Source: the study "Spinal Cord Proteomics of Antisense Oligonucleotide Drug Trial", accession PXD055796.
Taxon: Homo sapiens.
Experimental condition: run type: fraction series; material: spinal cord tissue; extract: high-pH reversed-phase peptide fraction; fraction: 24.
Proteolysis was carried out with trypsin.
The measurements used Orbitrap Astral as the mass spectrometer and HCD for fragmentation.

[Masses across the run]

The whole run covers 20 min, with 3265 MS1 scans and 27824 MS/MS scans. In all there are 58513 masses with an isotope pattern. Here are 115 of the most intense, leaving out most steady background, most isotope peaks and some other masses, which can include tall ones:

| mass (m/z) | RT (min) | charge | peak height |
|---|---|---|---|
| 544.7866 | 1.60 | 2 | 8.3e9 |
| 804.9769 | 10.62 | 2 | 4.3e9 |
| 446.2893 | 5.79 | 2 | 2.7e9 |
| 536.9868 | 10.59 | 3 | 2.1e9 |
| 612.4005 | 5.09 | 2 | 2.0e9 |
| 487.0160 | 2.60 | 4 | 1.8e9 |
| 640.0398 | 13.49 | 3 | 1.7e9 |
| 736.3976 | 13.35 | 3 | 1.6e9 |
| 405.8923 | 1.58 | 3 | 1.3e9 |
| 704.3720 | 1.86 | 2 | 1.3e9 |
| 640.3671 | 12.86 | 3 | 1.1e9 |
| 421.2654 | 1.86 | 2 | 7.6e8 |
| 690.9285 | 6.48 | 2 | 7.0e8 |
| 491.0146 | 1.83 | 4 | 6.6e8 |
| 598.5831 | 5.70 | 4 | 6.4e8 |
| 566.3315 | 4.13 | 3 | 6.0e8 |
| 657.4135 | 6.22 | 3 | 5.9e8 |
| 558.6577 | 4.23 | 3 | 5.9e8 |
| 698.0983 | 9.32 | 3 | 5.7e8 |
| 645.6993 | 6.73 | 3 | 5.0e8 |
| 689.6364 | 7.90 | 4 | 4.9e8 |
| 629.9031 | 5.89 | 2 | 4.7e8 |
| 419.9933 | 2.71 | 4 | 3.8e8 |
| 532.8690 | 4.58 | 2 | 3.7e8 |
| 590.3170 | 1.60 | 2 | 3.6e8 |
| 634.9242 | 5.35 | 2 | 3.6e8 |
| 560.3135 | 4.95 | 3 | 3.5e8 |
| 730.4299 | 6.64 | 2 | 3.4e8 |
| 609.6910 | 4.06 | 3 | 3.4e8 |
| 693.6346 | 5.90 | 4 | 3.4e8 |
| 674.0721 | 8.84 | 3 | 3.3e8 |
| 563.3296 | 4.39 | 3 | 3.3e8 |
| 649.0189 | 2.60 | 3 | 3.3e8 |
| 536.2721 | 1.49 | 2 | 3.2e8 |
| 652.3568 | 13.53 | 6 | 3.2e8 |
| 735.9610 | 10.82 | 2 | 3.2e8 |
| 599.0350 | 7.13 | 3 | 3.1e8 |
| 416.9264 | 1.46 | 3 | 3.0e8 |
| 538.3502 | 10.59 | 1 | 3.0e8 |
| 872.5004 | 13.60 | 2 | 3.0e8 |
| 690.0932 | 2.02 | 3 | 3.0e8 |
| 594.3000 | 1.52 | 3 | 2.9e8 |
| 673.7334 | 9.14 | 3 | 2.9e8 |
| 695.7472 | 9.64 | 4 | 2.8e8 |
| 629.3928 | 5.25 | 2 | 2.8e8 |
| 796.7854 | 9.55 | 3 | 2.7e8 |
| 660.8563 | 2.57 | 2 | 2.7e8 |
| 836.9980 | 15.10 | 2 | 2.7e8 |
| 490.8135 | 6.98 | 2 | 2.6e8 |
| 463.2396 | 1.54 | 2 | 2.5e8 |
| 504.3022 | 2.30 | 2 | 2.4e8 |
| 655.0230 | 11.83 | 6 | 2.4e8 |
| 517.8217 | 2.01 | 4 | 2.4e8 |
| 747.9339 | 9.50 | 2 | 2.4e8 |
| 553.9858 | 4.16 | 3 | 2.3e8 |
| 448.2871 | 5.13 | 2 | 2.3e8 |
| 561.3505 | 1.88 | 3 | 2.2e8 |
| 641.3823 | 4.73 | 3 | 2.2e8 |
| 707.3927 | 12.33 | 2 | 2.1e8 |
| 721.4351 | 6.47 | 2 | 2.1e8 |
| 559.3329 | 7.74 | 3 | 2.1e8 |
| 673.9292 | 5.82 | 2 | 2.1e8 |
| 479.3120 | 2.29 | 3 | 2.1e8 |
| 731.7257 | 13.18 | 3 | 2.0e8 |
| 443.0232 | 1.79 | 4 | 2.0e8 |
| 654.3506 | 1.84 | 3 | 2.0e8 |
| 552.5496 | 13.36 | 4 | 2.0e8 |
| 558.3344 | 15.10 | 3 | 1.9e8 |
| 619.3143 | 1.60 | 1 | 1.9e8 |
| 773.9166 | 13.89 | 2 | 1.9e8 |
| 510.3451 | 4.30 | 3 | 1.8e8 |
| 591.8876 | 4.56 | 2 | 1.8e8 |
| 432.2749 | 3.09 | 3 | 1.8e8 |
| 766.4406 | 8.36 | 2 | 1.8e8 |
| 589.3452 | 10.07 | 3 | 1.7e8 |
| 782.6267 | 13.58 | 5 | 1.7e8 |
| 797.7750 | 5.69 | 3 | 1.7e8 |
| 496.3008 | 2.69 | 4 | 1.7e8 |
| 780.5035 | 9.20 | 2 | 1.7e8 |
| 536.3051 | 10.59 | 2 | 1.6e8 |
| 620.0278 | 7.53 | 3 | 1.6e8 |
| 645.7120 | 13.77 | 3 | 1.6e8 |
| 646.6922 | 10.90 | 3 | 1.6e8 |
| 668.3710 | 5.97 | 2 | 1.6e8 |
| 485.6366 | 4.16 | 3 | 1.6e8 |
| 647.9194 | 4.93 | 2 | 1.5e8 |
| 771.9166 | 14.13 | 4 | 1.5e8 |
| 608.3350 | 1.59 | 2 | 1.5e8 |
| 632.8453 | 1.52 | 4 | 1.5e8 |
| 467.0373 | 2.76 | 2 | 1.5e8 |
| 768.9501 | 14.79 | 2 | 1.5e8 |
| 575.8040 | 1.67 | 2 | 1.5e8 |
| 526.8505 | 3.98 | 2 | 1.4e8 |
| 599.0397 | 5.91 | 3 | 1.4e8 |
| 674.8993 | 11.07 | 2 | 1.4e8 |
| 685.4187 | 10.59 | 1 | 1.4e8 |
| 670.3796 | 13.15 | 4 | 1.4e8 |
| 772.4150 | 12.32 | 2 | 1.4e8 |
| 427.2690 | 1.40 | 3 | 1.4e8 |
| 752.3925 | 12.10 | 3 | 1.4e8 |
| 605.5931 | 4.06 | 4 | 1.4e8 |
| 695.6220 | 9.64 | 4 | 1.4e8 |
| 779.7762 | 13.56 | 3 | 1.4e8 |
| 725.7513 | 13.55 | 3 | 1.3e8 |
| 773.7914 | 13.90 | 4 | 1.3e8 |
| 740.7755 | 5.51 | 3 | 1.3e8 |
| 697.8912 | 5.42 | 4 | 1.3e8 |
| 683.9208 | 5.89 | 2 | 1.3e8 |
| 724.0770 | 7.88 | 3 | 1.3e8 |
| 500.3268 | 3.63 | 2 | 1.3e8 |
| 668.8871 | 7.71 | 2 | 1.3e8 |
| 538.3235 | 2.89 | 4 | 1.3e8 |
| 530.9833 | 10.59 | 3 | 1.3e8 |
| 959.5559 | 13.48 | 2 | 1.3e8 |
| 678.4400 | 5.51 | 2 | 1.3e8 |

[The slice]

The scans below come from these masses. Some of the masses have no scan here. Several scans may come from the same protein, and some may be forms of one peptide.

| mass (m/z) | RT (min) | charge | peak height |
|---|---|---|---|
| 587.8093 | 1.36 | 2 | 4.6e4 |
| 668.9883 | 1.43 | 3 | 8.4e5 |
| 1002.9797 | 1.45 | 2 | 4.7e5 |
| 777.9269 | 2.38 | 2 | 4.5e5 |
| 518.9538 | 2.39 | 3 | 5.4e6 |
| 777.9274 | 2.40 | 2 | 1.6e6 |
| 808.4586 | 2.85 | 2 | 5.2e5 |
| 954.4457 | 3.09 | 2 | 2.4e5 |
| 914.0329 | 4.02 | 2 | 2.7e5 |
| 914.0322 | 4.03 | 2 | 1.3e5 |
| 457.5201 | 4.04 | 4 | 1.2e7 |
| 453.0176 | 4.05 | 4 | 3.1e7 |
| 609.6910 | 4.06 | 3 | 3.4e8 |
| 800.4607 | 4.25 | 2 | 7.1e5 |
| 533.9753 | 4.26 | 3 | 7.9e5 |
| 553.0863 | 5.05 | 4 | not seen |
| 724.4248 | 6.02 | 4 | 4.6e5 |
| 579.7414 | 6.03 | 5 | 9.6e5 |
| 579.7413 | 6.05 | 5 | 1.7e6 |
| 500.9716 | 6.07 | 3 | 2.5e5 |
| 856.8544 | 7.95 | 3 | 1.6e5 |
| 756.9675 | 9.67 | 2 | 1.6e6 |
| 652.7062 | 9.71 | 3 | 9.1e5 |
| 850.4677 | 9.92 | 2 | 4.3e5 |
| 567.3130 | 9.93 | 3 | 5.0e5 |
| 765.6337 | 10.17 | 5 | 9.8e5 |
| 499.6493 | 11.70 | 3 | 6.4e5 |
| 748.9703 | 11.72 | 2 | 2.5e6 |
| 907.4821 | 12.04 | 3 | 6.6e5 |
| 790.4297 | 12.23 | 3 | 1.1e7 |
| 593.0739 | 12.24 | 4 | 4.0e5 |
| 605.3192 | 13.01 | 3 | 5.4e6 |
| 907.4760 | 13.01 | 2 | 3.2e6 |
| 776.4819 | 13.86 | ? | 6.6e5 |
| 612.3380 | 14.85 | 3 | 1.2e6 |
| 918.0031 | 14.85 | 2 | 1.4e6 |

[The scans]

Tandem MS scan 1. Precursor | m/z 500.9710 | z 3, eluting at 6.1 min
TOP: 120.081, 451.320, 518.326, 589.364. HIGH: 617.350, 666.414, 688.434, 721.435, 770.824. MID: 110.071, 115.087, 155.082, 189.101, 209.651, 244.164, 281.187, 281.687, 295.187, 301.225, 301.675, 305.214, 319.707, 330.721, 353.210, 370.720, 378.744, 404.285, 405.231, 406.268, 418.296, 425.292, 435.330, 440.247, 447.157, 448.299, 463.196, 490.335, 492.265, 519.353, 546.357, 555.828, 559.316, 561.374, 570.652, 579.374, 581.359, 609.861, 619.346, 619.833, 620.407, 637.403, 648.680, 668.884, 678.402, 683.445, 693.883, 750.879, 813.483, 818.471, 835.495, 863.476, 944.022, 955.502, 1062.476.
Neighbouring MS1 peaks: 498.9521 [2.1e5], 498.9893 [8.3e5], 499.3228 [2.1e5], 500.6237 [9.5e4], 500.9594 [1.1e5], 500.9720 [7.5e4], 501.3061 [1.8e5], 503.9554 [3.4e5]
Peptide candidates: {"(tmtpro)-VNAVFSQK(tmtpro)": "99%"}
From: MyoD family inhibitor domain-containing protein (MDFIC, Q9P1T7)
Ion assignments:
| m/z | ion |
|---|---|
| 120.081 | imm(F) |
| 305.214 | intact tag |
| 404.285 | b1 |
| 451.320 | y1 |
| 490.335 | a2 |
| 518.326 | b2 |
| 561.374 | a3 |
| 579.374 | y2 |
| 589.364 | b3 |
| 666.414 | y3 |
| 688.434 | b4 |
| 813.483 | y4 |
| 818.471 | b5-NH3 |
| 835.495 | b5 |

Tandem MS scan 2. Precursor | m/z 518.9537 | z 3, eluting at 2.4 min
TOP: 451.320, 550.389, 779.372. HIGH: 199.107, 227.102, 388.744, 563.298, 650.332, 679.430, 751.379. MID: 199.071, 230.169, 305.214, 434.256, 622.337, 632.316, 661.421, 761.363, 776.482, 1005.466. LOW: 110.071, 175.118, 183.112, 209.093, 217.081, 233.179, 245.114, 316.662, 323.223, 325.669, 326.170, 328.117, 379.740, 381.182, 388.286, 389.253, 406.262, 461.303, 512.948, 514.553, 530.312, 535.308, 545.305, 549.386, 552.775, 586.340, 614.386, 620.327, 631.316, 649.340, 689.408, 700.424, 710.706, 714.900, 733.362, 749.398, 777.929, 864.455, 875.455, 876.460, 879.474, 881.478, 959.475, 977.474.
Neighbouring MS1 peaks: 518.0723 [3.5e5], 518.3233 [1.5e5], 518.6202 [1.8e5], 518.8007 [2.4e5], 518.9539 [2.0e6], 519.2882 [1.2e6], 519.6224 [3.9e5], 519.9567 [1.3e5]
Peptide candidates: {"(tmtpro)-EESEPEVK(tmtpro)": "99%"}
From: Microtubule-associated protein 1A (MAP1A, P78559)
Ion assignments:
| m/z | ion |
|---|---|
| 199.071 | internal-ES-H2O |
| 199.107 | internal-EP-CO |
| 209.093 | internal-EP-H2O |
| 217.081 | internal-ES |
| 227.102 | internal-EP |
| 305.214 | intact tag |
| 326.170 | internal-PEV |
| 379.740 | y4-H2O 2+ |
| 388.744 | y4 2+ |
| 406.262 | a1 |
| 434.256 | b1 |
| 451.320 | y1 |
| 512.948 | precursor-H2O 3+ |
| 535.308 | a2 |
| 550.389 | y2 |
| 563.298 | b2 |
| 622.337 | a3 |
| 632.316 | b3-H2O |
| 650.332 | b3 |
| 661.421 | y3-H2O |
| 679.430 | y3 |
| 751.379 | a4 |
| 761.363 | b4-H2O |
| 776.482 | y4 |
| 777.929 | precursor 2+ |
| 779.372 | b4 |
| 977.474 | a6 |
| 1005.466 | b6 |

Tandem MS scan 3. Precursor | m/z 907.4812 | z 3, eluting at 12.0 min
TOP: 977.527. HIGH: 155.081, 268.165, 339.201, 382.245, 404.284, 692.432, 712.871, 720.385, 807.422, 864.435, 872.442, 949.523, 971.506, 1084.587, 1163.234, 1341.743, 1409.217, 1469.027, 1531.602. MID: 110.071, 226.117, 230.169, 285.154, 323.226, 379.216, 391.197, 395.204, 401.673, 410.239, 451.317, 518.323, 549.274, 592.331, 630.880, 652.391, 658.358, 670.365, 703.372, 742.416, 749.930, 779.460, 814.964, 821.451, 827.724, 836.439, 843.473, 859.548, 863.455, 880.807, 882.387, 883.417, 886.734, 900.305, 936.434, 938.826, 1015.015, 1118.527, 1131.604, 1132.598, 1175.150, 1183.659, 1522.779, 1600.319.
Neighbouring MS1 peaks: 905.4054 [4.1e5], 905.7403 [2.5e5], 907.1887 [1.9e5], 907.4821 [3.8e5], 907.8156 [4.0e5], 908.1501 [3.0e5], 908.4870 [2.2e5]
Peptide candidates: {"(tmtpro)-VNSDSGIPGLAASVLVVSHGAYM(ox)R": "90%"}
From: Fructose-2,6-bisphosphatase TIGAR (TIGAR, Q9NQ88)
Ion assignments:
| m/z | ion |
|---|---|
| 110.071 | imm(H) |
| 268.165 | internal-GIP |
| 339.201 | internal-PGLA |
| 404.284 | b1 |
| 410.239 | internal-PGLAA |
| 518.323 | b2 |
| 703.372 | y13 2+ |
| 720.385 | b4 |
| 807.422 | b5 |
| 863.455 | y17-H2O 2+ |
| 864.435 | b6 |
| 872.442 | y8-CH4SO |
| 936.434 | y8 |
| 949.523 | a7 |
| 971.506 | y9-CH4SO |
| 977.527 | b7 |
| 1084.587 | y10-CH4SO |
| 1131.604 | b9 |
| 1132.598 | b9 isotope |
| 1183.659 | y11-CH4SO |

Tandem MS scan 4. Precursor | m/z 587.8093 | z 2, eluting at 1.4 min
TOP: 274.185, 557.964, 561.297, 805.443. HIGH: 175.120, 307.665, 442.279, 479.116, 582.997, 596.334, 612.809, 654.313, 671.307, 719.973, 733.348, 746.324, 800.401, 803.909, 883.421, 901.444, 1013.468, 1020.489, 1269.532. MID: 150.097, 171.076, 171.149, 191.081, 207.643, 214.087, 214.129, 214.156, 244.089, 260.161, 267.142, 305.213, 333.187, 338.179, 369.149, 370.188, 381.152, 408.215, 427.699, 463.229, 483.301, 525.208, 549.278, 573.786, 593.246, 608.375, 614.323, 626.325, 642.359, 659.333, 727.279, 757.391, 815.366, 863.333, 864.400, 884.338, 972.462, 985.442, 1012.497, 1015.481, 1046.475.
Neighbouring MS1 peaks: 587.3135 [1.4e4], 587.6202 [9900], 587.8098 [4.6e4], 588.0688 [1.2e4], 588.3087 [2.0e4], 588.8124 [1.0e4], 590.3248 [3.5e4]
Peptide candidates: unknown

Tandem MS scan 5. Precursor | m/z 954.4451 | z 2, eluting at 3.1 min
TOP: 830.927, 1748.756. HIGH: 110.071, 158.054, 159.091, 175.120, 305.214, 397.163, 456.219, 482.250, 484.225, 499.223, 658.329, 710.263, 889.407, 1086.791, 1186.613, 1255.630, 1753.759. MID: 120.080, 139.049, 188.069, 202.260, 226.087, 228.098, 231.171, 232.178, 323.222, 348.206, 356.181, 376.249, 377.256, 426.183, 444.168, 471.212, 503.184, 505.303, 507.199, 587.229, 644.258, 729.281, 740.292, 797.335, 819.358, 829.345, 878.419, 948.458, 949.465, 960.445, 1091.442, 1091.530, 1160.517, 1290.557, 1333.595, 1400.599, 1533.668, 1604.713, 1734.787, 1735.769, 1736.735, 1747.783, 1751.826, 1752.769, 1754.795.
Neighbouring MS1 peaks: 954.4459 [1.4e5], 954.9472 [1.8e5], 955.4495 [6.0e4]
Peptide candidates: {"(tmtpro)-AENEEAAAC(cam)PAWER": "90%"}
From: Microtubule-associated protein 1A (MAP1A, P78559)
Ion assignments:
| m/z | ion |
|---|---|
| 159.091 | imm(W) |
| 175.120 | y1 |
| 305.214 | intact tag |
| 376.249 | b1 |
| 505.303 | b2 |
| 658.329 | y5 |
| 889.407 | y7 |
| 948.458 | b6 |
| 960.445 | y8 |
| 1160.517 | y10 |
| 1604.713 | b12 |

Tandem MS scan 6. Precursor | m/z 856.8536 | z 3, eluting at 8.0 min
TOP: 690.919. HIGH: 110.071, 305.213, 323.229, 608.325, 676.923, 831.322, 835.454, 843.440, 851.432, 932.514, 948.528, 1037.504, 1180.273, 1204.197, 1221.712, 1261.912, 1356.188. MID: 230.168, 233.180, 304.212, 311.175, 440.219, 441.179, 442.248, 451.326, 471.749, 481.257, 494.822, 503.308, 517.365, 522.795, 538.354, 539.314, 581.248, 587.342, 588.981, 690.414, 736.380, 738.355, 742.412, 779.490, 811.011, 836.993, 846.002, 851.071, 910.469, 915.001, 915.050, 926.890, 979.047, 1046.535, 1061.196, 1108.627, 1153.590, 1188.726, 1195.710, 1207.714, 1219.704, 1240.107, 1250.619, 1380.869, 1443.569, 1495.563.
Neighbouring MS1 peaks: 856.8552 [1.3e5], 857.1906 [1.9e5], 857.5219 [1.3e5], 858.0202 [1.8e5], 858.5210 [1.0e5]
Peptide candidates: {"(tmtpro)-STDQVIK(tmtpro)PVNVGALSK(tmtpro)": "99%"}
From: Protein-tyrosine sulfotransferase 1 (TPST1, O60507)
Ion assignments:
| m/z | ion |
|---|---|
| 305.213 | intact tag |
| 451.326 | y1 |
| 538.354 | y2 |
| 608.325 | b3 |
| 690.919 | b7 2+ |
| 736.380 | b4 |
| 779.490 | y5 |
| 811.011 | y10 2+ |
| 835.454 | b5 |
| 836.993 | b10-H2O 2+ |
| 846.002 | b10 2+ |
| 915.050 | b12-H2O 2+ |
| 948.528 | b6 |
| 1188.726 | y9 |

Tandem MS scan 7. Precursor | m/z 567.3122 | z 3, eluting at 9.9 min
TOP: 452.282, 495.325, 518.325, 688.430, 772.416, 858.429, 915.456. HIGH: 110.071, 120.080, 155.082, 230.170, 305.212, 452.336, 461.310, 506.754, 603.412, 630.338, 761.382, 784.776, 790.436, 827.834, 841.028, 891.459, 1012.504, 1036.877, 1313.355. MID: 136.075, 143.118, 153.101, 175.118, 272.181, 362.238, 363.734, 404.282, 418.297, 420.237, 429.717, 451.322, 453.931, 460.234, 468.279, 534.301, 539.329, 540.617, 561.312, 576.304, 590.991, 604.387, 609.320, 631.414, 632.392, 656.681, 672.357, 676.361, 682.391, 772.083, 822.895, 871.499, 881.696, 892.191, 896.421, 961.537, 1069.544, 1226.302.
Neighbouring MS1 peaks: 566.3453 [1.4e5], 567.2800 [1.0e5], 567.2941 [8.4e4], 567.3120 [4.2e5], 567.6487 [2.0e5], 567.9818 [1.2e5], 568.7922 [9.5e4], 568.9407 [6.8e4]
Peptide candidates: {"(tmtpro)-GVGLGPGPMGLMGPR": "99%"}
From: Collagen alpha-2(I) chain (COL1A2, P08123)
Ion assignments:
| m/z | ion |
|---|---|
| 175.118 | y1 |
| 305.212 | intact tag |
| 362.238 | b1 |
| 429.717 | y8 2+ |
| 460.234 | y4 |
| 461.310 | b2 |
| 506.754 | y10 2+ |
| 518.325 | b3 |
| 561.312 | precursor-H2O 3+ |
| 603.412 | a4 |
| 630.338 | y6 |
| 631.414 | b4 |
| 688.430 | b5 |
| 761.382 | y7 |
| 858.429 | y8 |
| 915.456 | y9 |
| 1012.504 | y10 |
| 1069.544 | y11 |

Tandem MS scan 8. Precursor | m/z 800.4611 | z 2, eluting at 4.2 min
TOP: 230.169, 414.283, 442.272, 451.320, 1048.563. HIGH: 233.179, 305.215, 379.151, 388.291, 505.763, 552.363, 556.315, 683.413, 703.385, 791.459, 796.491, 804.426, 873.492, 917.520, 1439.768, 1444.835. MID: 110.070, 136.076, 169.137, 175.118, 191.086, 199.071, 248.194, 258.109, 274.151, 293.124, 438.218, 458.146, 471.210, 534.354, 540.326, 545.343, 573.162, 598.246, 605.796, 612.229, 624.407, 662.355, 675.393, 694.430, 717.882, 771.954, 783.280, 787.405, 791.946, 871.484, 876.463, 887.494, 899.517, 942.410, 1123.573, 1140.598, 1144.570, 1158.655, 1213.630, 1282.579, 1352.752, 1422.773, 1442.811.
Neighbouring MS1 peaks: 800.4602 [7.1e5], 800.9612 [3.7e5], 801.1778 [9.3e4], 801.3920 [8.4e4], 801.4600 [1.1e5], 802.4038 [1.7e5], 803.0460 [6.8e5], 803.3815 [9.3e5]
Peptide candidates: {"(tmtpro)-HNFTIMTK(tmtpro)": "99%"}
From: Calcium-binding protein 39 (CAB39, Q9Y376)
Ion assignments:
| m/z | ion |
|---|---|
| 110.070 | imm(H) |
| 305.215 | intact tag |
| 414.283 | a1 |
| 442.272 | b1 |
| 451.320 | y1 |
| 534.354 | y2-H2O |
| 552.363 | y2 |
| 556.315 | b2 |
| 675.393 | a3 |
| 683.413 | y3 |
| 703.385 | b3 |
| 787.405 | b4-NH3 |
| 791.459 | precursor-H2O 2+ |
| 791.946 | precursor-NH3 2+ |
| 796.491 | y4 |
| 804.426 | b4 |
| 899.517 | b5-H2O |
| 917.520 | b5 |
| 1048.563 | b6 |
| 1158.655 | y7 |

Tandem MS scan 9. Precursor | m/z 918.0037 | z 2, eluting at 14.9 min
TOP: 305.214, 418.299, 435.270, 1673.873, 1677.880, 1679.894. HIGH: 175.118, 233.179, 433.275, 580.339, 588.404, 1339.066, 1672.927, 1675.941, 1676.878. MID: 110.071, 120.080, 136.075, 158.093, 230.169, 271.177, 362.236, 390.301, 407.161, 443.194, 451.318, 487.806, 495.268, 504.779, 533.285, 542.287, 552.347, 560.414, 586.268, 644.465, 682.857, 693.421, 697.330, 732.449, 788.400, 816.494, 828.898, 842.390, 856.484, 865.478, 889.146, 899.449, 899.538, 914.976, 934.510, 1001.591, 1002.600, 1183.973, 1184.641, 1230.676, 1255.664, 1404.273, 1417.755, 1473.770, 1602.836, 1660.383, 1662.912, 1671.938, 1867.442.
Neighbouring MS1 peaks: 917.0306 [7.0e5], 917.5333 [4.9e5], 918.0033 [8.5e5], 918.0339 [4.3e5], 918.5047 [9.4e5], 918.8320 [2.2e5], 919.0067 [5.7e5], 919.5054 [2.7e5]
Peptide candidates: {"(tmtpro)-GAFIYNTLTDFIR": "99%"}
From: Threonine--tRNA ligase 2, cytoplasmic (TARS3, A2RTX5)
Ion assignments:
| m/z | ion |
|---|---|
| 120.080 | imm(F) |
| 136.075 | imm(Y) |
| 158.093 | y1-NH3 |
| 175.118 | y1 |
| 271.177 | y2-NH3 |
| 305.214 | intact tag |
| 362.236 | b1 |
| 433.275 | b2 |
| 435.270 | y3 |
| 552.347 | a3 |
| 580.339 | b3 |
| 693.421 | b4 |
| 856.484 | b5 |
| 865.478 | y7 |
| 1255.664 | y10 |
| 1473.770 | y12 |

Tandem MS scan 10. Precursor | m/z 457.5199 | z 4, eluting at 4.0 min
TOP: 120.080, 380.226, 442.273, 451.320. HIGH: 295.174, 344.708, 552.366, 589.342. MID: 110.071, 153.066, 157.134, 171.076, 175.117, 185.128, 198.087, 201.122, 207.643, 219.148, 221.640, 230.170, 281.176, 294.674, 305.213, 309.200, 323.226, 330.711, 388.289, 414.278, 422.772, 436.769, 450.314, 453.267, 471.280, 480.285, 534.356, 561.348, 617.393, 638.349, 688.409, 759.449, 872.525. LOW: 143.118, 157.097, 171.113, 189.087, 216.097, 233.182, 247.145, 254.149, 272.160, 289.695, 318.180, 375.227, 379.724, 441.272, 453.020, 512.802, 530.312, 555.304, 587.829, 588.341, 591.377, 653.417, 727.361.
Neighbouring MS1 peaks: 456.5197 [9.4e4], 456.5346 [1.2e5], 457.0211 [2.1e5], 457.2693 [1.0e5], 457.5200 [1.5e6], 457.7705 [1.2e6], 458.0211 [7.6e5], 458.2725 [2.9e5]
Peptide candidates: {"(tmtpro)-HFVALSTNTTK(tmtpro)": "99%"}
From: Glucose-6-phosphate isomerase (GPI, P06744)
Ion assignments:
| m/z | ion |
|---|---|
| 110.071 | imm(H) |
| 120.080 | imm(F) |
| 143.118 | internal-VA-CO |
| 157.134 | internal-AL-CO |
| 171.076 | internal-ST-H2O |
| 171.113 | internal-VA |
| 185.128 | internal-AL |
| 189.087 | internal-ST |
| 198.087 | internal-TN-H2O |
| 201.122 | internal-LS |
| 216.097 | internal-TN |
| 219.148 | internal-FV-CO |
| 221.640 | b1 2+ |
| 247.145 | internal-FV |
| 254.149 | internal-ALS-H2O |
| 272.160 | internal-ALS |
| 295.174 | b2 2+ |
| 305.213 | intact tag |
| 318.180 | internal-FVA |
| 344.708 | b3 2+ |
| 375.227 | y4-H2O 2+ |
| 380.226 | b4 2+ |
| 414.278 | a1 |
| 436.769 | b5 2+ |
| 442.273 | b1 |
| 451.320 | y1 |
| 453.020 | precursor-H2O 4+ |
| 453.267 | precursor-NH3 4+ |
| 471.280 | b6-H2O 2+ |
| 480.285 | b6 2+ |
| 534.356 | y2-H2O |
| 552.366 | y2 |
| 561.348 | a2 |
| 587.829 | b8 2+ |
| 589.342 | b2 |
| 638.349 | b9 2+ |
| 653.417 | y3 |
| 688.409 | b3 |
| 759.449 | b4 |
| 872.525 | b5 |

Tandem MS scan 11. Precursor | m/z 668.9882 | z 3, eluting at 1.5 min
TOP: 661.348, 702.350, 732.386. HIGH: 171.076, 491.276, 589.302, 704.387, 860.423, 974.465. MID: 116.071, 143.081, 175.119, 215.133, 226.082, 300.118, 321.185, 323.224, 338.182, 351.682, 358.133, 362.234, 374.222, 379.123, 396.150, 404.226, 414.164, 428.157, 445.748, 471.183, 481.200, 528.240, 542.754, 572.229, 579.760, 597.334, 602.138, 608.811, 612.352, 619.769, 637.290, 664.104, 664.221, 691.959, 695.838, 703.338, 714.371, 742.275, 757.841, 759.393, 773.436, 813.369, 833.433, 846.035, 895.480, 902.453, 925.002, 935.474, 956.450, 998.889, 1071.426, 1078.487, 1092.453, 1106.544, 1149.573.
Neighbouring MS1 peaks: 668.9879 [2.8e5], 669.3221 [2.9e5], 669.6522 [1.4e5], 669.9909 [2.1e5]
Peptide candidates: {"(tmtpro)-GEP(ox)GAP(ox)GENGTP(ox)GQTGAR": "75%"}
From: Collagen alpha-2(I) chain (COL1A2, P08123), if the peptide is right
Ion assignments:
| m/z | ion |
|---|---|
| 143.081 | internal-P(ox)G-CO |
| 171.076 | internal-P(ox)G |
| 175.119 | y1 |
| 300.118 | internal-EP(ox)G |
| 351.682 | y7 2+ |
| 358.133 | internal-GENG |
| 362.234 | b1 |
| 404.226 | y4 |
| 414.164 | internal-P(ox)GEN |
| 471.183 | internal-P(ox)GENG |
| 491.276 | b2 |
| 528.240 | internal-P(ox)GQTGA |
| 572.229 | internal-P(ox)GENGT |
| 589.302 | y6 |
| 637.290 | y13 2+ |
| 661.348 | b4 |
| 702.350 | y7 |
| 704.387 | a5 |
| 714.371 | b5-H2O |
| 732.386 | b5 |
| 757.841 | y16 2+ |
| 813.369 | y17-H2O 2+ |
| 860.423 | y9 |
| 902.453 | b7 |
| 956.450 | y10-H2O |
| 974.465 | y10 |

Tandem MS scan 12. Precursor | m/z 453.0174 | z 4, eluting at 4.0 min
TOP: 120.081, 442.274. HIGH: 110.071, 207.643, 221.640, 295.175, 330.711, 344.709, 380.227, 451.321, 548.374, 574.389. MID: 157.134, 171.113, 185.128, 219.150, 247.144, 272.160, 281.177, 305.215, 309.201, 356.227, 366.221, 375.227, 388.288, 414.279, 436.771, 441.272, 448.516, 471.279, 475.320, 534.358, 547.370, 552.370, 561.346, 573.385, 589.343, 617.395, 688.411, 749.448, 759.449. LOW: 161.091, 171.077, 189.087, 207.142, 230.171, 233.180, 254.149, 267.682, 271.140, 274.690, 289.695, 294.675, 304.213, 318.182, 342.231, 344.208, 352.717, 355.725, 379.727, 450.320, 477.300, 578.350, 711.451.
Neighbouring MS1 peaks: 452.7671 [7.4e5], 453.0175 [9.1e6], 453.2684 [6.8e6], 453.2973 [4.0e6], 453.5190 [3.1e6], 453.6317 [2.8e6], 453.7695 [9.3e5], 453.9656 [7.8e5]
Relative to scan 10, this peptide measures about 18.01 Da lighter. The peaks in common include that scan's b2 2+, b3, b3 2+, b4, b4 2+, b5 2+, y1 and y2.
Peptide candidates: {"(tmtpro)-HFVALSTNT(-h2o)TK(tmtpro)": "50%", "(tmtpro)-HFVALSTNTT(-h2o)K(tmtpro)": "35%"}
Same sequence; the site is what is uncertain.
From: Glucose-6-phosphate isomerase (GPI, P06744)
Ion assignments under the best match:
| m/z | ion |
|---|---|
| 110.071 | imm(H) |
| 120.081 | imm(F) |
| 157.134 | internal-AL-CO |
| 161.091 | internal-ST-CO |
| 171.077 | internal-ST-H2O |
| 171.113 | internal-VA |
| 185.128 | internal-AL |
| 189.087 | internal-ST |
| 219.150 | internal-FV-CO |
| 221.640 | b1 2+ |
| 247.144 | internal-FV |
| 254.149 | internal-ALS-H2O |
| 267.682 | y2-H2O 2+ |
| 272.160 | internal-ALS |
| 295.175 | b2 2+ |
| 305.215 | intact tag |
| 309.201 | y3-H2O 2+ |
| 318.182 | internal-FVA |
| 344.709 | b3 2+ |
| 366.221 | y4-H2O 2+ |
| 375.227 | y4 2+ |
| 380.227 | b4 2+ |
| 414.279 | a1 |
| 436.771 | b5 2+ |
| 442.274 | b1 |
| 448.516 | precursor-H2O 4+ |
| 451.321 | y1 |
| 471.279 | b6-H2O 2+ |
| 534.358 | y2-H2O |
| 552.370 | y2 |
| 561.346 | a2 |
| 589.343 | b2 |
| 617.395 | y3-H2O |
| 688.411 | b3 |
| 749.448 | y4 |
| 759.449 | b4 |

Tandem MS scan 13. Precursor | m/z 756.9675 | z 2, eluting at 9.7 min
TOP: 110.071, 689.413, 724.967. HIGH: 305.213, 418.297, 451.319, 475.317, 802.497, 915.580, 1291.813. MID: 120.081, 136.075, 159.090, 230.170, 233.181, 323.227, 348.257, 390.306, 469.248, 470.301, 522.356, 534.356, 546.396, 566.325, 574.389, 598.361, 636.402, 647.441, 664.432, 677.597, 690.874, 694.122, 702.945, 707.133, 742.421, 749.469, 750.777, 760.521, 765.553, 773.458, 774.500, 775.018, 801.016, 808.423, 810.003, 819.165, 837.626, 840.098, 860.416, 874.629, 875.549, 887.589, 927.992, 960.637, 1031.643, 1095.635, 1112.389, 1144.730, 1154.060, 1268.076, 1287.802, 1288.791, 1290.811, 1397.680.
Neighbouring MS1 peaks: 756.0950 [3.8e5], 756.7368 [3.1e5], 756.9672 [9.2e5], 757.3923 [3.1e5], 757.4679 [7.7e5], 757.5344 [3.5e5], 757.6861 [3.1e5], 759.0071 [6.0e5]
Peptide candidates: {"(tmtpro)-IGVDLIM(ox)K(tmtpro)": "99%"}
From: Eukaryotic translation initiation factor 3 subunit F (EIF3F, O00303)
Ion assignments:
| m/z | ion |
|---|---|
| 305.213 | intact tag |
| 390.306 | a1 |
| 418.297 | b1 |
| 451.319 | y1 |
| 475.317 | b2 |
| 534.356 | y2-CH4SO |
| 546.396 | a3 |
| 574.389 | b3 |
| 598.361 | y2 |
| 647.441 | y3-CH4SO |
| 689.413 | b4 |
| 724.967 | precursor-CH4SO 2+ |
| 760.521 | y4-CH4SO |
| 774.500 | a5 |
| 802.497 | b5 |
| 875.549 | y5-CH4SO |
| 887.589 | a6 |
| 915.580 | b6 |
| 1031.643 | y7-CH4SO |
| 1095.635 | y7 |

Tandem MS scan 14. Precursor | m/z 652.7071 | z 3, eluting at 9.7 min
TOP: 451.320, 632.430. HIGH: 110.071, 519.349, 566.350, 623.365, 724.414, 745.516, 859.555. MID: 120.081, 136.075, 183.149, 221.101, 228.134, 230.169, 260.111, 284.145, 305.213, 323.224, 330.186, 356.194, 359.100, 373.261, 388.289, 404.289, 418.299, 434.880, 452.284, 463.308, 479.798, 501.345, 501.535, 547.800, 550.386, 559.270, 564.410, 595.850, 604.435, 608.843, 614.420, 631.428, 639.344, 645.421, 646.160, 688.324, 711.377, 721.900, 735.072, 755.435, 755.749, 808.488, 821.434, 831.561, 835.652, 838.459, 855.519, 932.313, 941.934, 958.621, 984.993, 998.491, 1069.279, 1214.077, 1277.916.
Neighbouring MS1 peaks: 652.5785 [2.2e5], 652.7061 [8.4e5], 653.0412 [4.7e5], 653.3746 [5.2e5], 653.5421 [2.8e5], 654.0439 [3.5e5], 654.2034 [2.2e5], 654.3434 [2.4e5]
Peptide candidates: {"(tmtpro)-LTILNVC(cam)NTGDK(tmtpro)": "99%"}
From: Serine/threonine-protein kinase WNK2 (WNK2, Q9Y3S1)
Ion assignments:
| m/z | ion |
|---|---|
| 228.134 | internal-LN |
| 305.213 | intact tag |
| 418.299 | b1 |
| 451.320 | y1 |
| 519.349 | b2 |
| 566.350 | y2 |
| 604.435 | a3 |
| 614.420 | b3-H2O |
| 623.365 | y3 |
| 632.430 | b3 |
| 724.414 | y4 |
| 745.516 | b4 |
| 821.434 | y5-NH3 |
| 831.561 | a5 |
| 838.459 | y5 |
| 859.555 | b5 |
| 958.621 | b6 |
| 998.491 | y6 |

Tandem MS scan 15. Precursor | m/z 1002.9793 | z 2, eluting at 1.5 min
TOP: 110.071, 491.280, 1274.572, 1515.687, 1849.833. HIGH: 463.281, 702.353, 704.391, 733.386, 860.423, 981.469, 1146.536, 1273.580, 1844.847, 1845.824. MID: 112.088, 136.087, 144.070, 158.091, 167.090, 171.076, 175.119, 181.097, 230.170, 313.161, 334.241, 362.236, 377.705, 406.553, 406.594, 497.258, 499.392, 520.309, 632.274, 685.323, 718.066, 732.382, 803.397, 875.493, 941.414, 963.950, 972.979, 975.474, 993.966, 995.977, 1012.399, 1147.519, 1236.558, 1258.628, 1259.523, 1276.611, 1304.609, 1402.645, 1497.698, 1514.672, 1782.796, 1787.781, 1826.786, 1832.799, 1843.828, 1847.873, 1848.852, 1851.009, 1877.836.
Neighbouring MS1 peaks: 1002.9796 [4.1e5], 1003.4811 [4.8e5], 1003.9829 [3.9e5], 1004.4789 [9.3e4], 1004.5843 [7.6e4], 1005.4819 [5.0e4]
Peptide candidates: {"(tmtpro)-GEP(ox)GAP(ox)GENGTP(ox)GQTGAR": "40%"}
From: Collagen alpha-2(I) chain (COL1A2, P08123), if the peptide is right
Ion assignments:
| m/z | ion |
|---|---|
| 112.088 | imm(R-NH3) |
| 158.091 | y1-NH3 |
| 175.119 | y1 |
| 334.241 | a1 |
| 362.236 | b1 |
| 463.281 | a2 |
| 491.280 | b2 |
| 685.323 | y7-NH3 |
| 702.353 | y7 |
| 704.391 | a5 |
| 732.382 | b5 |
| 803.397 | y8 |
| 860.423 | y9 |
| 993.966 | precursor-H2O 2+ |
| 1273.580 | y13 |
| 1514.672 | y16 |

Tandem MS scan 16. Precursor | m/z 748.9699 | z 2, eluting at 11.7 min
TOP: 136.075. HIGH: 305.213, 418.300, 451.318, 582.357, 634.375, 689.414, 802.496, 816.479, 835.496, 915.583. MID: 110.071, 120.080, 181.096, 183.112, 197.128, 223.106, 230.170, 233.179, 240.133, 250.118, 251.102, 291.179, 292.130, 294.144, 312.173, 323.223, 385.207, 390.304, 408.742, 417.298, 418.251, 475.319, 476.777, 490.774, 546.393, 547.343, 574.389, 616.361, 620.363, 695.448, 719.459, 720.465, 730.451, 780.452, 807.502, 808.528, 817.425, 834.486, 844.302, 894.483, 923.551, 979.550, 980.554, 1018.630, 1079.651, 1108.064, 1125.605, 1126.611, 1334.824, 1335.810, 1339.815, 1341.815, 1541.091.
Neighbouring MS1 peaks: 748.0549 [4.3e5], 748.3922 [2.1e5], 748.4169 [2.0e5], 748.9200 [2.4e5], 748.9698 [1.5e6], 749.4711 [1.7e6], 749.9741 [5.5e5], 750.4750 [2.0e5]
Compared with scan 13, the neutral mass is about 16.00 Da lighter. The peaks in common include that scan's b1, b2, b3, b4, b5, b6 and y1. Moved by the same mass: scan 13's y2 to 582.357, y7 to 1079.651.
Peptide candidates: {"(tmtpro)-IGVDLIMK(tmtpro)": "99%"}
From: Eukaryotic translation initiation factor 3 subunit F (EIF3F, O00303)
Ion assignments:
| m/z | ion |
|---|---|
| 305.213 | intact tag |
| 385.207 | internal-GVDL |
| 390.304 | a1 |
| 418.300 | b1 |
| 451.318 | y1 |
| 475.319 | b2 |
| 546.393 | a3 |
| 574.389 | b3 |
| 582.357 | y2 |
| 689.414 | b4 |
| 695.448 | y3 |
| 802.496 | b5 |
| 808.528 | y4 |
| 915.583 | b6 |
| 923.551 | y5 |
| 1079.651 | y7 |

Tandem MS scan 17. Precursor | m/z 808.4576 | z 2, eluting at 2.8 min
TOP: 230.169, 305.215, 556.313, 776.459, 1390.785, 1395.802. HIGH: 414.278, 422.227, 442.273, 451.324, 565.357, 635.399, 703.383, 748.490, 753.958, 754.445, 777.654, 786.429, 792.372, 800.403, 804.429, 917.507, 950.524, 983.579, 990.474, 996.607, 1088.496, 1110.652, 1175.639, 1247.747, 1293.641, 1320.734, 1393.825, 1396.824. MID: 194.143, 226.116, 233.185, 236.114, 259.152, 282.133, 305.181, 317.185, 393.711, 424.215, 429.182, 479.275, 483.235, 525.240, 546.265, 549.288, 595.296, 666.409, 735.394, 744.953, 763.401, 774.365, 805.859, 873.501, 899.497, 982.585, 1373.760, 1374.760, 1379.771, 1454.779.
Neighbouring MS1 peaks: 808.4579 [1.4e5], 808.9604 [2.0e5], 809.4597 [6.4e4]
Compared with scan 8, this peptide measures about 15.99 Da heavier. Recurring here: scan 8's b1, b2, b3, b4, b5 and y1.
Peptide candidates: {"(tmtpro)-HNFTIM(ox)TK(tmtpro)": "99%"}
From: Calcium-binding protein 39 (CAB39, Q9Y376)
Ion assignments:
| m/z | ion |
|---|---|
| 305.215 | intact tag |
| 393.711 | b4-H2O 2+ |
| 414.278 | a1 |
| 442.273 | b1 |
| 451.324 | y1 |
| 556.313 | b2 |
| 635.399 | y3-CH4SO |
| 703.383 | b3 |
| 748.490 | y4-CH4SO |
| 776.459 | precursor-CH4SO 2+ |
| 786.429 | b4-H2O |
| 804.429 | b4 |
| 899.497 | b5-H2O |
| 917.507 | b5 |
| 996.607 | y6-CH4SO |

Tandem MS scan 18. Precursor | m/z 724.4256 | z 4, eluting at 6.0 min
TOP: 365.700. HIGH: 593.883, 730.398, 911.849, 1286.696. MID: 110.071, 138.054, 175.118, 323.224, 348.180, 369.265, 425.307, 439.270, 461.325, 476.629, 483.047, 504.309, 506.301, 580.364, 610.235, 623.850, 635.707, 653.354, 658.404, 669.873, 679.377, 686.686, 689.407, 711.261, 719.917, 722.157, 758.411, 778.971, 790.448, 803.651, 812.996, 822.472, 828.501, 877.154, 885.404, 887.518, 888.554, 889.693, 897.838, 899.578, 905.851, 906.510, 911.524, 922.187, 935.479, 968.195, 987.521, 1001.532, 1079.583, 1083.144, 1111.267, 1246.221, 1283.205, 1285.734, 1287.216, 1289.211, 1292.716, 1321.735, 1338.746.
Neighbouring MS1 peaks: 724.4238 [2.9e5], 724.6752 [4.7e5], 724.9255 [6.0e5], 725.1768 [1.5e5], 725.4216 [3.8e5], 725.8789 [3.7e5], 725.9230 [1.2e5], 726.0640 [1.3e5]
Peptide candidates: {"(tmtpro)-K(tmtpro)LAAGHELQPLAIVDQRPSSR": "90%"}
From: Gap junction alpha-1 protein (GJA1, P17302)
Ion assignments:
| m/z | ion |
|---|---|
| 110.071 | imm(H) |
| 175.118 | y1 |
| 365.700 | y6 2+ |
| 369.265 | b1 2+ |
| 439.270 | b7 3+ |
| 461.325 | b3 2+ |
| 593.883 | b6 2+ |
| 658.404 | b7 2+ |
| 669.873 | y12 2+ |
| 719.917 | precursor-H2O 4+ |
| 730.398 | y6 |
| 778.971 | b9 2+ |
| 790.448 | y14 2+ |
| 987.521 | y18 2+ |
| 1079.583 | y20 2+ |
| 1083.144 | b15 2+ |
| 1321.735 | y12-NH3 |
| 1338.746 | y12 |

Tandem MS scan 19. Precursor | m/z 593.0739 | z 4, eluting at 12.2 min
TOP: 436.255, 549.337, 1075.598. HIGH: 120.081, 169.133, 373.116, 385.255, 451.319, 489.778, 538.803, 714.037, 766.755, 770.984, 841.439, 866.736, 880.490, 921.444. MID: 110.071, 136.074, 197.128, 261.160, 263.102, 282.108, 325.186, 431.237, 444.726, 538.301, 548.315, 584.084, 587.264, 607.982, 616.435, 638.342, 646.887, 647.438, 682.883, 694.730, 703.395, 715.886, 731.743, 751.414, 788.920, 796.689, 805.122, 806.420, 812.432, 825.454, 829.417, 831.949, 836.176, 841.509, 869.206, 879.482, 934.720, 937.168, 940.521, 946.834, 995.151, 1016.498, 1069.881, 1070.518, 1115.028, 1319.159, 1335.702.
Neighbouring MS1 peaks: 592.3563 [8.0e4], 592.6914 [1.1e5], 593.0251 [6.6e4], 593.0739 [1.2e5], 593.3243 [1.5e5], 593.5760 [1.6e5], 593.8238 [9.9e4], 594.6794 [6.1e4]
Peptide candidates: {"(tmtpro)-MIPC(cam)DFLIPVQTQHPIR": "99%"}
From: Glucose-6-phosphate isomerase (GPI, P06744)
Ion assignments:
| m/z | ion |
|---|---|
| 110.071 | imm(H) |
| 120.081 | imm(F) |
| 325.186 | internal-PVQ |
| 373.116 | internal-PC(cam)D |
| 385.255 | y3 |
| 431.237 | y7-H2O 2+ |
| 436.255 | b1 |
| 489.778 | y8 2+ |
| 538.301 | y9 2+ |
| 549.337 | b2 |
| 751.414 | y6 |
| 806.420 | b4 |
| 879.482 | y7 |
| 921.444 | b5 |
| 1075.598 | y9 |

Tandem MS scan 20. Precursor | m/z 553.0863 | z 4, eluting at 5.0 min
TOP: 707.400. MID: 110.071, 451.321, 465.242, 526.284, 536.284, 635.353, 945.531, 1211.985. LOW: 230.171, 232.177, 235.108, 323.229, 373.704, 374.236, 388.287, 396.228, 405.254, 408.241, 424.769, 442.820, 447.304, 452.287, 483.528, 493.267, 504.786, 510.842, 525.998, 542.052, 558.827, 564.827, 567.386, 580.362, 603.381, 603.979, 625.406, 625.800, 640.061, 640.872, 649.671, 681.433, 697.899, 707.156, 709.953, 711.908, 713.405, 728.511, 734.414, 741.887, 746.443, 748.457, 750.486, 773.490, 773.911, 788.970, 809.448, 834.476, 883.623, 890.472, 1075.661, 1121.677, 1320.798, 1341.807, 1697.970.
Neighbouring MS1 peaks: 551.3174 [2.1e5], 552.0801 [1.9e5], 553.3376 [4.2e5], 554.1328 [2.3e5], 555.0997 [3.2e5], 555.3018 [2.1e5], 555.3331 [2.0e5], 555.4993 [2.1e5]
Peptide candidates: {"(tmtpro)-C(cam)AVVGGLDIHK(tmtpro)K(tmtpro)": "99%"}
From: Calcineurin subunit B type 1 (PPP3R1, P63098)
Ion assignments:
| m/z | ion |
|---|---|
| 110.071 | imm(H) |
| 451.321 | y1 |
| 465.242 | b1 |
| 510.842 | y3 2+ |
| 536.284 | b2 |
| 567.386 | y4 2+ |
| 635.353 | b3 |
| 681.433 | y6 2+ |
| 709.953 | y7 2+ |
| 734.414 | b4 |
| 883.623 | y2 |

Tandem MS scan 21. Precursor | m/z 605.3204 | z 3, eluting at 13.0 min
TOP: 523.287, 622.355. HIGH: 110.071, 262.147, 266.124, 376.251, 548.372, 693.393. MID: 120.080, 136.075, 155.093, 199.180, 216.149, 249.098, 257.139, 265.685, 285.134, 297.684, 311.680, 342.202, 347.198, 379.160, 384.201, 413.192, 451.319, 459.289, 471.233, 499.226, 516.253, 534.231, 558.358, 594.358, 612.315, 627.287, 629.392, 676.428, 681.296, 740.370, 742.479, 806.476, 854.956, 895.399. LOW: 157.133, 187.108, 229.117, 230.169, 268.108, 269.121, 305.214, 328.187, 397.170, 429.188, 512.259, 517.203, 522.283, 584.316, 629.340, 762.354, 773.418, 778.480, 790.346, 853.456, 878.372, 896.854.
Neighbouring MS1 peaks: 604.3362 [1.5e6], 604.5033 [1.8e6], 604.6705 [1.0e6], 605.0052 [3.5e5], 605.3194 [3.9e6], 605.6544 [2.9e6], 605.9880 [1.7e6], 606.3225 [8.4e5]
Peptide candidates: {"(tmtpro)-AM(ox)VALIDVFHQYS": "99%"}
From: Protein S100-B (S100B, P04271)
Ion assignments:
| m/z | ion |
|---|---|
| 110.071 | imm(H) |
| 120.080 | imm(F) |
| 136.075 | imm(Y) |
| 229.117 | internal-ID |
| 257.139 | internal-FH-CO |
| 266.124 | internal-HQ |
| 285.134 | internal-FH |
| 305.214 | intact tag |
| 328.187 | internal-IDV |
| 342.202 | internal-LID |
| 376.251 | b1 |
| 379.160 | y3-H2O |
| 384.201 | internal-VFH |
| 397.170 | y3 |
| 413.192 | internal-FHQ |
| 429.188 | internal-HQY |
| 459.289 | b2-CH4SO |
| 499.226 | internal-DVFH |
| 512.259 | internal-VFHQ |
| 517.203 | y4-NH3 |
| 523.287 | b2 |
| 534.231 | y4 |
| 558.358 | b3-CH4SO |
| 594.358 | a3 |
| 622.355 | b3 |
| 629.392 | b4-CH4SO |
| 681.296 | y5 |
| 693.393 | b4 |
| 742.479 | b5-CH4SO |
| 762.354 | y6-H2O |
| 773.418 | b11 2+ |
| 778.480 | a5 |
| 806.476 | b5 |
| 854.956 | b12 2+ |
| 878.372 | y7-NH3 |
| 895.399 | y7 |

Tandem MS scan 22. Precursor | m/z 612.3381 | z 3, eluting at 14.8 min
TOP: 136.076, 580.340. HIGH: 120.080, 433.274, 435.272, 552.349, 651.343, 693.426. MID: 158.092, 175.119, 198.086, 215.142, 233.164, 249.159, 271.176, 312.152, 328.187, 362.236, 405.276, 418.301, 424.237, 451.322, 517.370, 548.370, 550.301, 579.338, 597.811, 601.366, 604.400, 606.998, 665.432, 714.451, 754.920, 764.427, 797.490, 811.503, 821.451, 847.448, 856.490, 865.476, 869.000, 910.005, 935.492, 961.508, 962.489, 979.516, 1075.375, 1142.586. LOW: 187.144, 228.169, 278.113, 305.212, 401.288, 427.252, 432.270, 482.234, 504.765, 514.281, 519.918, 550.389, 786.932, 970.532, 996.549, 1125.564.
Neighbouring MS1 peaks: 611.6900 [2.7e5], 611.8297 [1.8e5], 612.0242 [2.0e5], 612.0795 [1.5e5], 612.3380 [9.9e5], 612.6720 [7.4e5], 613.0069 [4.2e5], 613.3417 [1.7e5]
Same neutral mass as scan 9, in a different charge state and at about the same time. Recurring here: that scan's b1, b2, b3, b4, b5, y1, y3 and y7.
Peptide candidates: {"(tmtpro)-GAFIYNTLTDFIR": "99%"}
From: Threonine--tRNA ligase 2, cytoplasmic (TARS3, A2RTX5)
Ion assignments:
| m/z | ion |
|---|---|
| 120.080 | imm(F) |
| 136.076 | imm(Y) |
| 158.092 | y1-NH3 |
| 175.119 | y1 |
| 271.176 | y2-NH3 |
| 278.113 | internal-YN |
| 305.212 | intact tag |
| 362.236 | b1 |
| 405.276 | a2 |
| 424.237 | y7-H2O 2+ |
| 433.274 | b2 |
| 435.272 | y3 |
| 550.301 | y4 |
| 552.349 | a3 |
| 580.340 | b3 |
| 651.343 | y5 |
| 665.432 | a4 |
| 693.426 | b4 |
| 764.427 | y6 |
| 856.490 | b5 |
| 865.476 | y7 |
| 961.508 | y8-H2O |
| 962.489 | y8-NH3 |
| 970.532 | b6 |
| 979.516 | y8 |
| 1125.564 | y9-NH3 |
| 1142.586 | y9 |
Likely interfering peptide: (tmtpro)-IVSC(cam)GNAIIAELLR (3+), giving y3 401.288, b2 517.370, y5 601.366, b3 604.400, y6 714.451, b5 821.451, b6 935.492

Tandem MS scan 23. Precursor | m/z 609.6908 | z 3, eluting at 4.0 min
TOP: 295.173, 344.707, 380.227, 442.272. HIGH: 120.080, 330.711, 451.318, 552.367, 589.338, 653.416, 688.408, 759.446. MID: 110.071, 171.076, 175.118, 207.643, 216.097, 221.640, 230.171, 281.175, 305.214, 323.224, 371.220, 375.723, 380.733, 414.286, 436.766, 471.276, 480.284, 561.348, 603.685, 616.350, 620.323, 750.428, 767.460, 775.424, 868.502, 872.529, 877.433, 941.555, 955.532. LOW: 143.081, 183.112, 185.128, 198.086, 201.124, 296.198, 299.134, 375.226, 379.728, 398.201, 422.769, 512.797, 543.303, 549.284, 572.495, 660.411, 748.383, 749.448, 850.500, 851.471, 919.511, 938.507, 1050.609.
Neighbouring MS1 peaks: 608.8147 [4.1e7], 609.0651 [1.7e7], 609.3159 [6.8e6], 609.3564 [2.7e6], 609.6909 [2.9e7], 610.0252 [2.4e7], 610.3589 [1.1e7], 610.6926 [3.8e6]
Same neutral mass as scan 10, in a different charge state and at about the same time. Recurring here: that scan's b4, b4 2+, b5, b5 2+, b6 2+, y1, y2 and y3.
Peptide candidates: {"(tmtpro)-HFVALSTNTTK(tmtpro)": "99%"}
From: Glucose-6-phosphate isomerase (GPI, P06744)
Ion assignments:
| m/z | ion |
|---|---|
| 110.071 | imm(H) |
| 120.080 | imm(F) |
| 183.112 | internal-LS-H2O |
| 185.128 | internal-AL |
| 198.086 | internal-TN-H2O |
| 201.124 | internal-LS |
| 216.097 | internal-TN |
| 221.640 | b1 2+ |
| 295.173 | b2 2+ |
| 305.214 | intact tag |
| 344.707 | b3 2+ |
| 371.220 | b4-H2O 2+ |
| 375.226 | y4-H2O 2+ |
| 375.723 | y4-NH3 2+ |
| 380.227 | b4 2+ |
| 436.766 | b5 2+ |
| 442.272 | b1 |
| 451.318 | y1 |
| 471.276 | b6-H2O 2+ |
| 480.284 | b6 2+ |
| 552.367 | y2 |
| 561.348 | a2 |
| 589.338 | b2 |
| 603.685 | precursor-H2O 3+ |
| 653.416 | y3 |
| 660.411 | a3 |
| 688.408 | b3 |
| 749.448 | y4-H2O |
| 750.428 | y4-NH3 |
| 759.446 | b4 |
| 767.460 | y4 |
| 850.500 | y5-H2O |
| 851.471 | y5-NH3 |
| 868.502 | y5 |
| 872.529 | b5 |
| 938.507 | y6-NH3 |
| 941.555 | b6-H2O |
| 955.532 | y6 |
| 1050.609 | y7-H2O |

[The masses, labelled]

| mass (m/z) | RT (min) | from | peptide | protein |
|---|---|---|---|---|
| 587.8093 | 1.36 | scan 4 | unknown | - |
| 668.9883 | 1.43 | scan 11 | (tmtpro)-GEP(ox)GAP(ox)GENGTP(ox)GQTGAR (uncertain) | COL1A2, if the peptide is right |
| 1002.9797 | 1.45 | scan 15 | (tmtpro)-GEP(ox)GAP(ox)GENGTP(ox)GQTGAR (only a guess) | COL1A2, if the peptide is right |
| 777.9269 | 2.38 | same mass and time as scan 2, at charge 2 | (tmtpro)-EESEPEVK(tmtpro) | MAP1A |
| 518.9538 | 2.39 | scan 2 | (tmtpro)-EESEPEVK(tmtpro) | MAP1A |
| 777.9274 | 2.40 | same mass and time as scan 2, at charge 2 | (tmtpro)-EESEPEVK(tmtpro) | MAP1A |
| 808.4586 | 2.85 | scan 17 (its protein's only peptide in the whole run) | (tmtpro)-HNFTIM(ox)TK(tmtpro) | CAB39 (rests on one peptide) |
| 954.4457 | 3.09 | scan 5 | (tmtpro)-AENEEAAAC(cam)PAWER | MAP1A |
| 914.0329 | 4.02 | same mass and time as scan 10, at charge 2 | (tmtpro)-HFVALSTNTTK(tmtpro) | GPI |
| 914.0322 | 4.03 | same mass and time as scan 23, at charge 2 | (tmtpro)-HFVALSTNTTK(tmtpro) | GPI |
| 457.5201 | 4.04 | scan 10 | (tmtpro)-HFVALSTNTTK(tmtpro) | GPI |
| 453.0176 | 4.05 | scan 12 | (tmtpro)-HFVALSTNT(-h2o)TK(tmtpro) (site uncertain) | GPI |
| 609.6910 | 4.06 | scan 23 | (tmtpro)-HFVALSTNTTK(tmtpro) | GPI |
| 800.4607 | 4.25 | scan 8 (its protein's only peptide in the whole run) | (tmtpro)-HNFTIMTK(tmtpro) | CAB39 (rests on one peptide) |
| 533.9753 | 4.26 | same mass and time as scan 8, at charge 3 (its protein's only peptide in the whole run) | (tmtpro)-HNFTIMTK(tmtpro) | CAB39 (rests on one peptide) |
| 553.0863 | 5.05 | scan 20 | (tmtpro)-C(cam)AVVGGLDIHK(tmtpro)K(tmtpro) | PPP3R1 |
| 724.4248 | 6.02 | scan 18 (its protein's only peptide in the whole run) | (tmtpro)-K(tmtpro)LAAGHELQPLAIVDQRPSSR | GJA1 (rests on one peptide) |
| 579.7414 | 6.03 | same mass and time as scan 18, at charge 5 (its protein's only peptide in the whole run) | (tmtpro)-K(tmtpro)LAAGHELQPLAIVDQRPSSR | GJA1 (rests on one peptide) |
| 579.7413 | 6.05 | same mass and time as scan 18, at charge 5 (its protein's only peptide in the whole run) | (tmtpro)-K(tmtpro)LAAGHELQPLAIVDQRPSSR | GJA1 (rests on one peptide) |
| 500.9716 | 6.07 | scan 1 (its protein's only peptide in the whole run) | (tmtpro)-VNAVFSQK(tmtpro) | MDFIC (rests on one peptide) |
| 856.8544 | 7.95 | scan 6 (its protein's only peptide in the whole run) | (tmtpro)-STDQVIK(tmtpro)PVNVGALSK(tmtpro) | TPST1 (rests on one peptide) |
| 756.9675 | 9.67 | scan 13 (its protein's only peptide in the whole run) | (tmtpro)-IGVDLIM(ox)K(tmtpro) | EIF3F (rests on one peptide) |
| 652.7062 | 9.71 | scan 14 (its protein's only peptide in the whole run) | (tmtpro)-LTILNVC(cam)NTGDK(tmtpro) | WNK2 (rests on one peptide) |
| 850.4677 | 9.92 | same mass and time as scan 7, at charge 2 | (tmtpro)-GVGLGPGPMGLMGPR | COL1A2 |
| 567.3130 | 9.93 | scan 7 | (tmtpro)-GVGLGPGPMGLMGPR | COL1A2 |
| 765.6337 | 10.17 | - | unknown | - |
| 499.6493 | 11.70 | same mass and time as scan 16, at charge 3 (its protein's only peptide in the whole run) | (tmtpro)-IGVDLIMK(tmtpro) | EIF3F (rests on one peptide) |
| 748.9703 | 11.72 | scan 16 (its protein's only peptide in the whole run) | (tmtpro)-IGVDLIMK(tmtpro) | EIF3F (rests on one peptide) |
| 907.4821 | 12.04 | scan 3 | (tmtpro)-VNSDSGIPGLAASVLVVSHGAYM(ox)R | TIGAR |
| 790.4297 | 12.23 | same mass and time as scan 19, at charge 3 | (tmtpro)-MIPC(cam)DFLIPVQTQHPIR | GPI |
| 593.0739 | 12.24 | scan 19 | (tmtpro)-MIPC(cam)DFLIPVQTQHPIR | GPI |
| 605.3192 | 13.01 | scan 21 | (tmtpro)-AM(ox)VALIDVFHQYS | S100B |
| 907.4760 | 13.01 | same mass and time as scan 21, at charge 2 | (tmtpro)-AM(ox)VALIDVFHQYS | S100B |
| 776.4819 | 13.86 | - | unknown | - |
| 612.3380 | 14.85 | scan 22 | (tmtpro)-GAFIYNTLTDFIR | TARS3 |
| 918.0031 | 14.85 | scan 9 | (tmtpro)-GAFIYNTLTDFIR | TARS3 |

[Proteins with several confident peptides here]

- Scans 2 and 5: 2 peptides of Microtubule-associated protein 1A (MAP1A, P78559). These scans cover residues 642-649 and 2377-2390 of its 2803 residues.
- Scans 10, 12, 19 and 23: 2 peptides of Glucose-6-phosphate isomerase (GPI, P06744). These scans cover residues 242-252 and 401-417 of its 558 residues.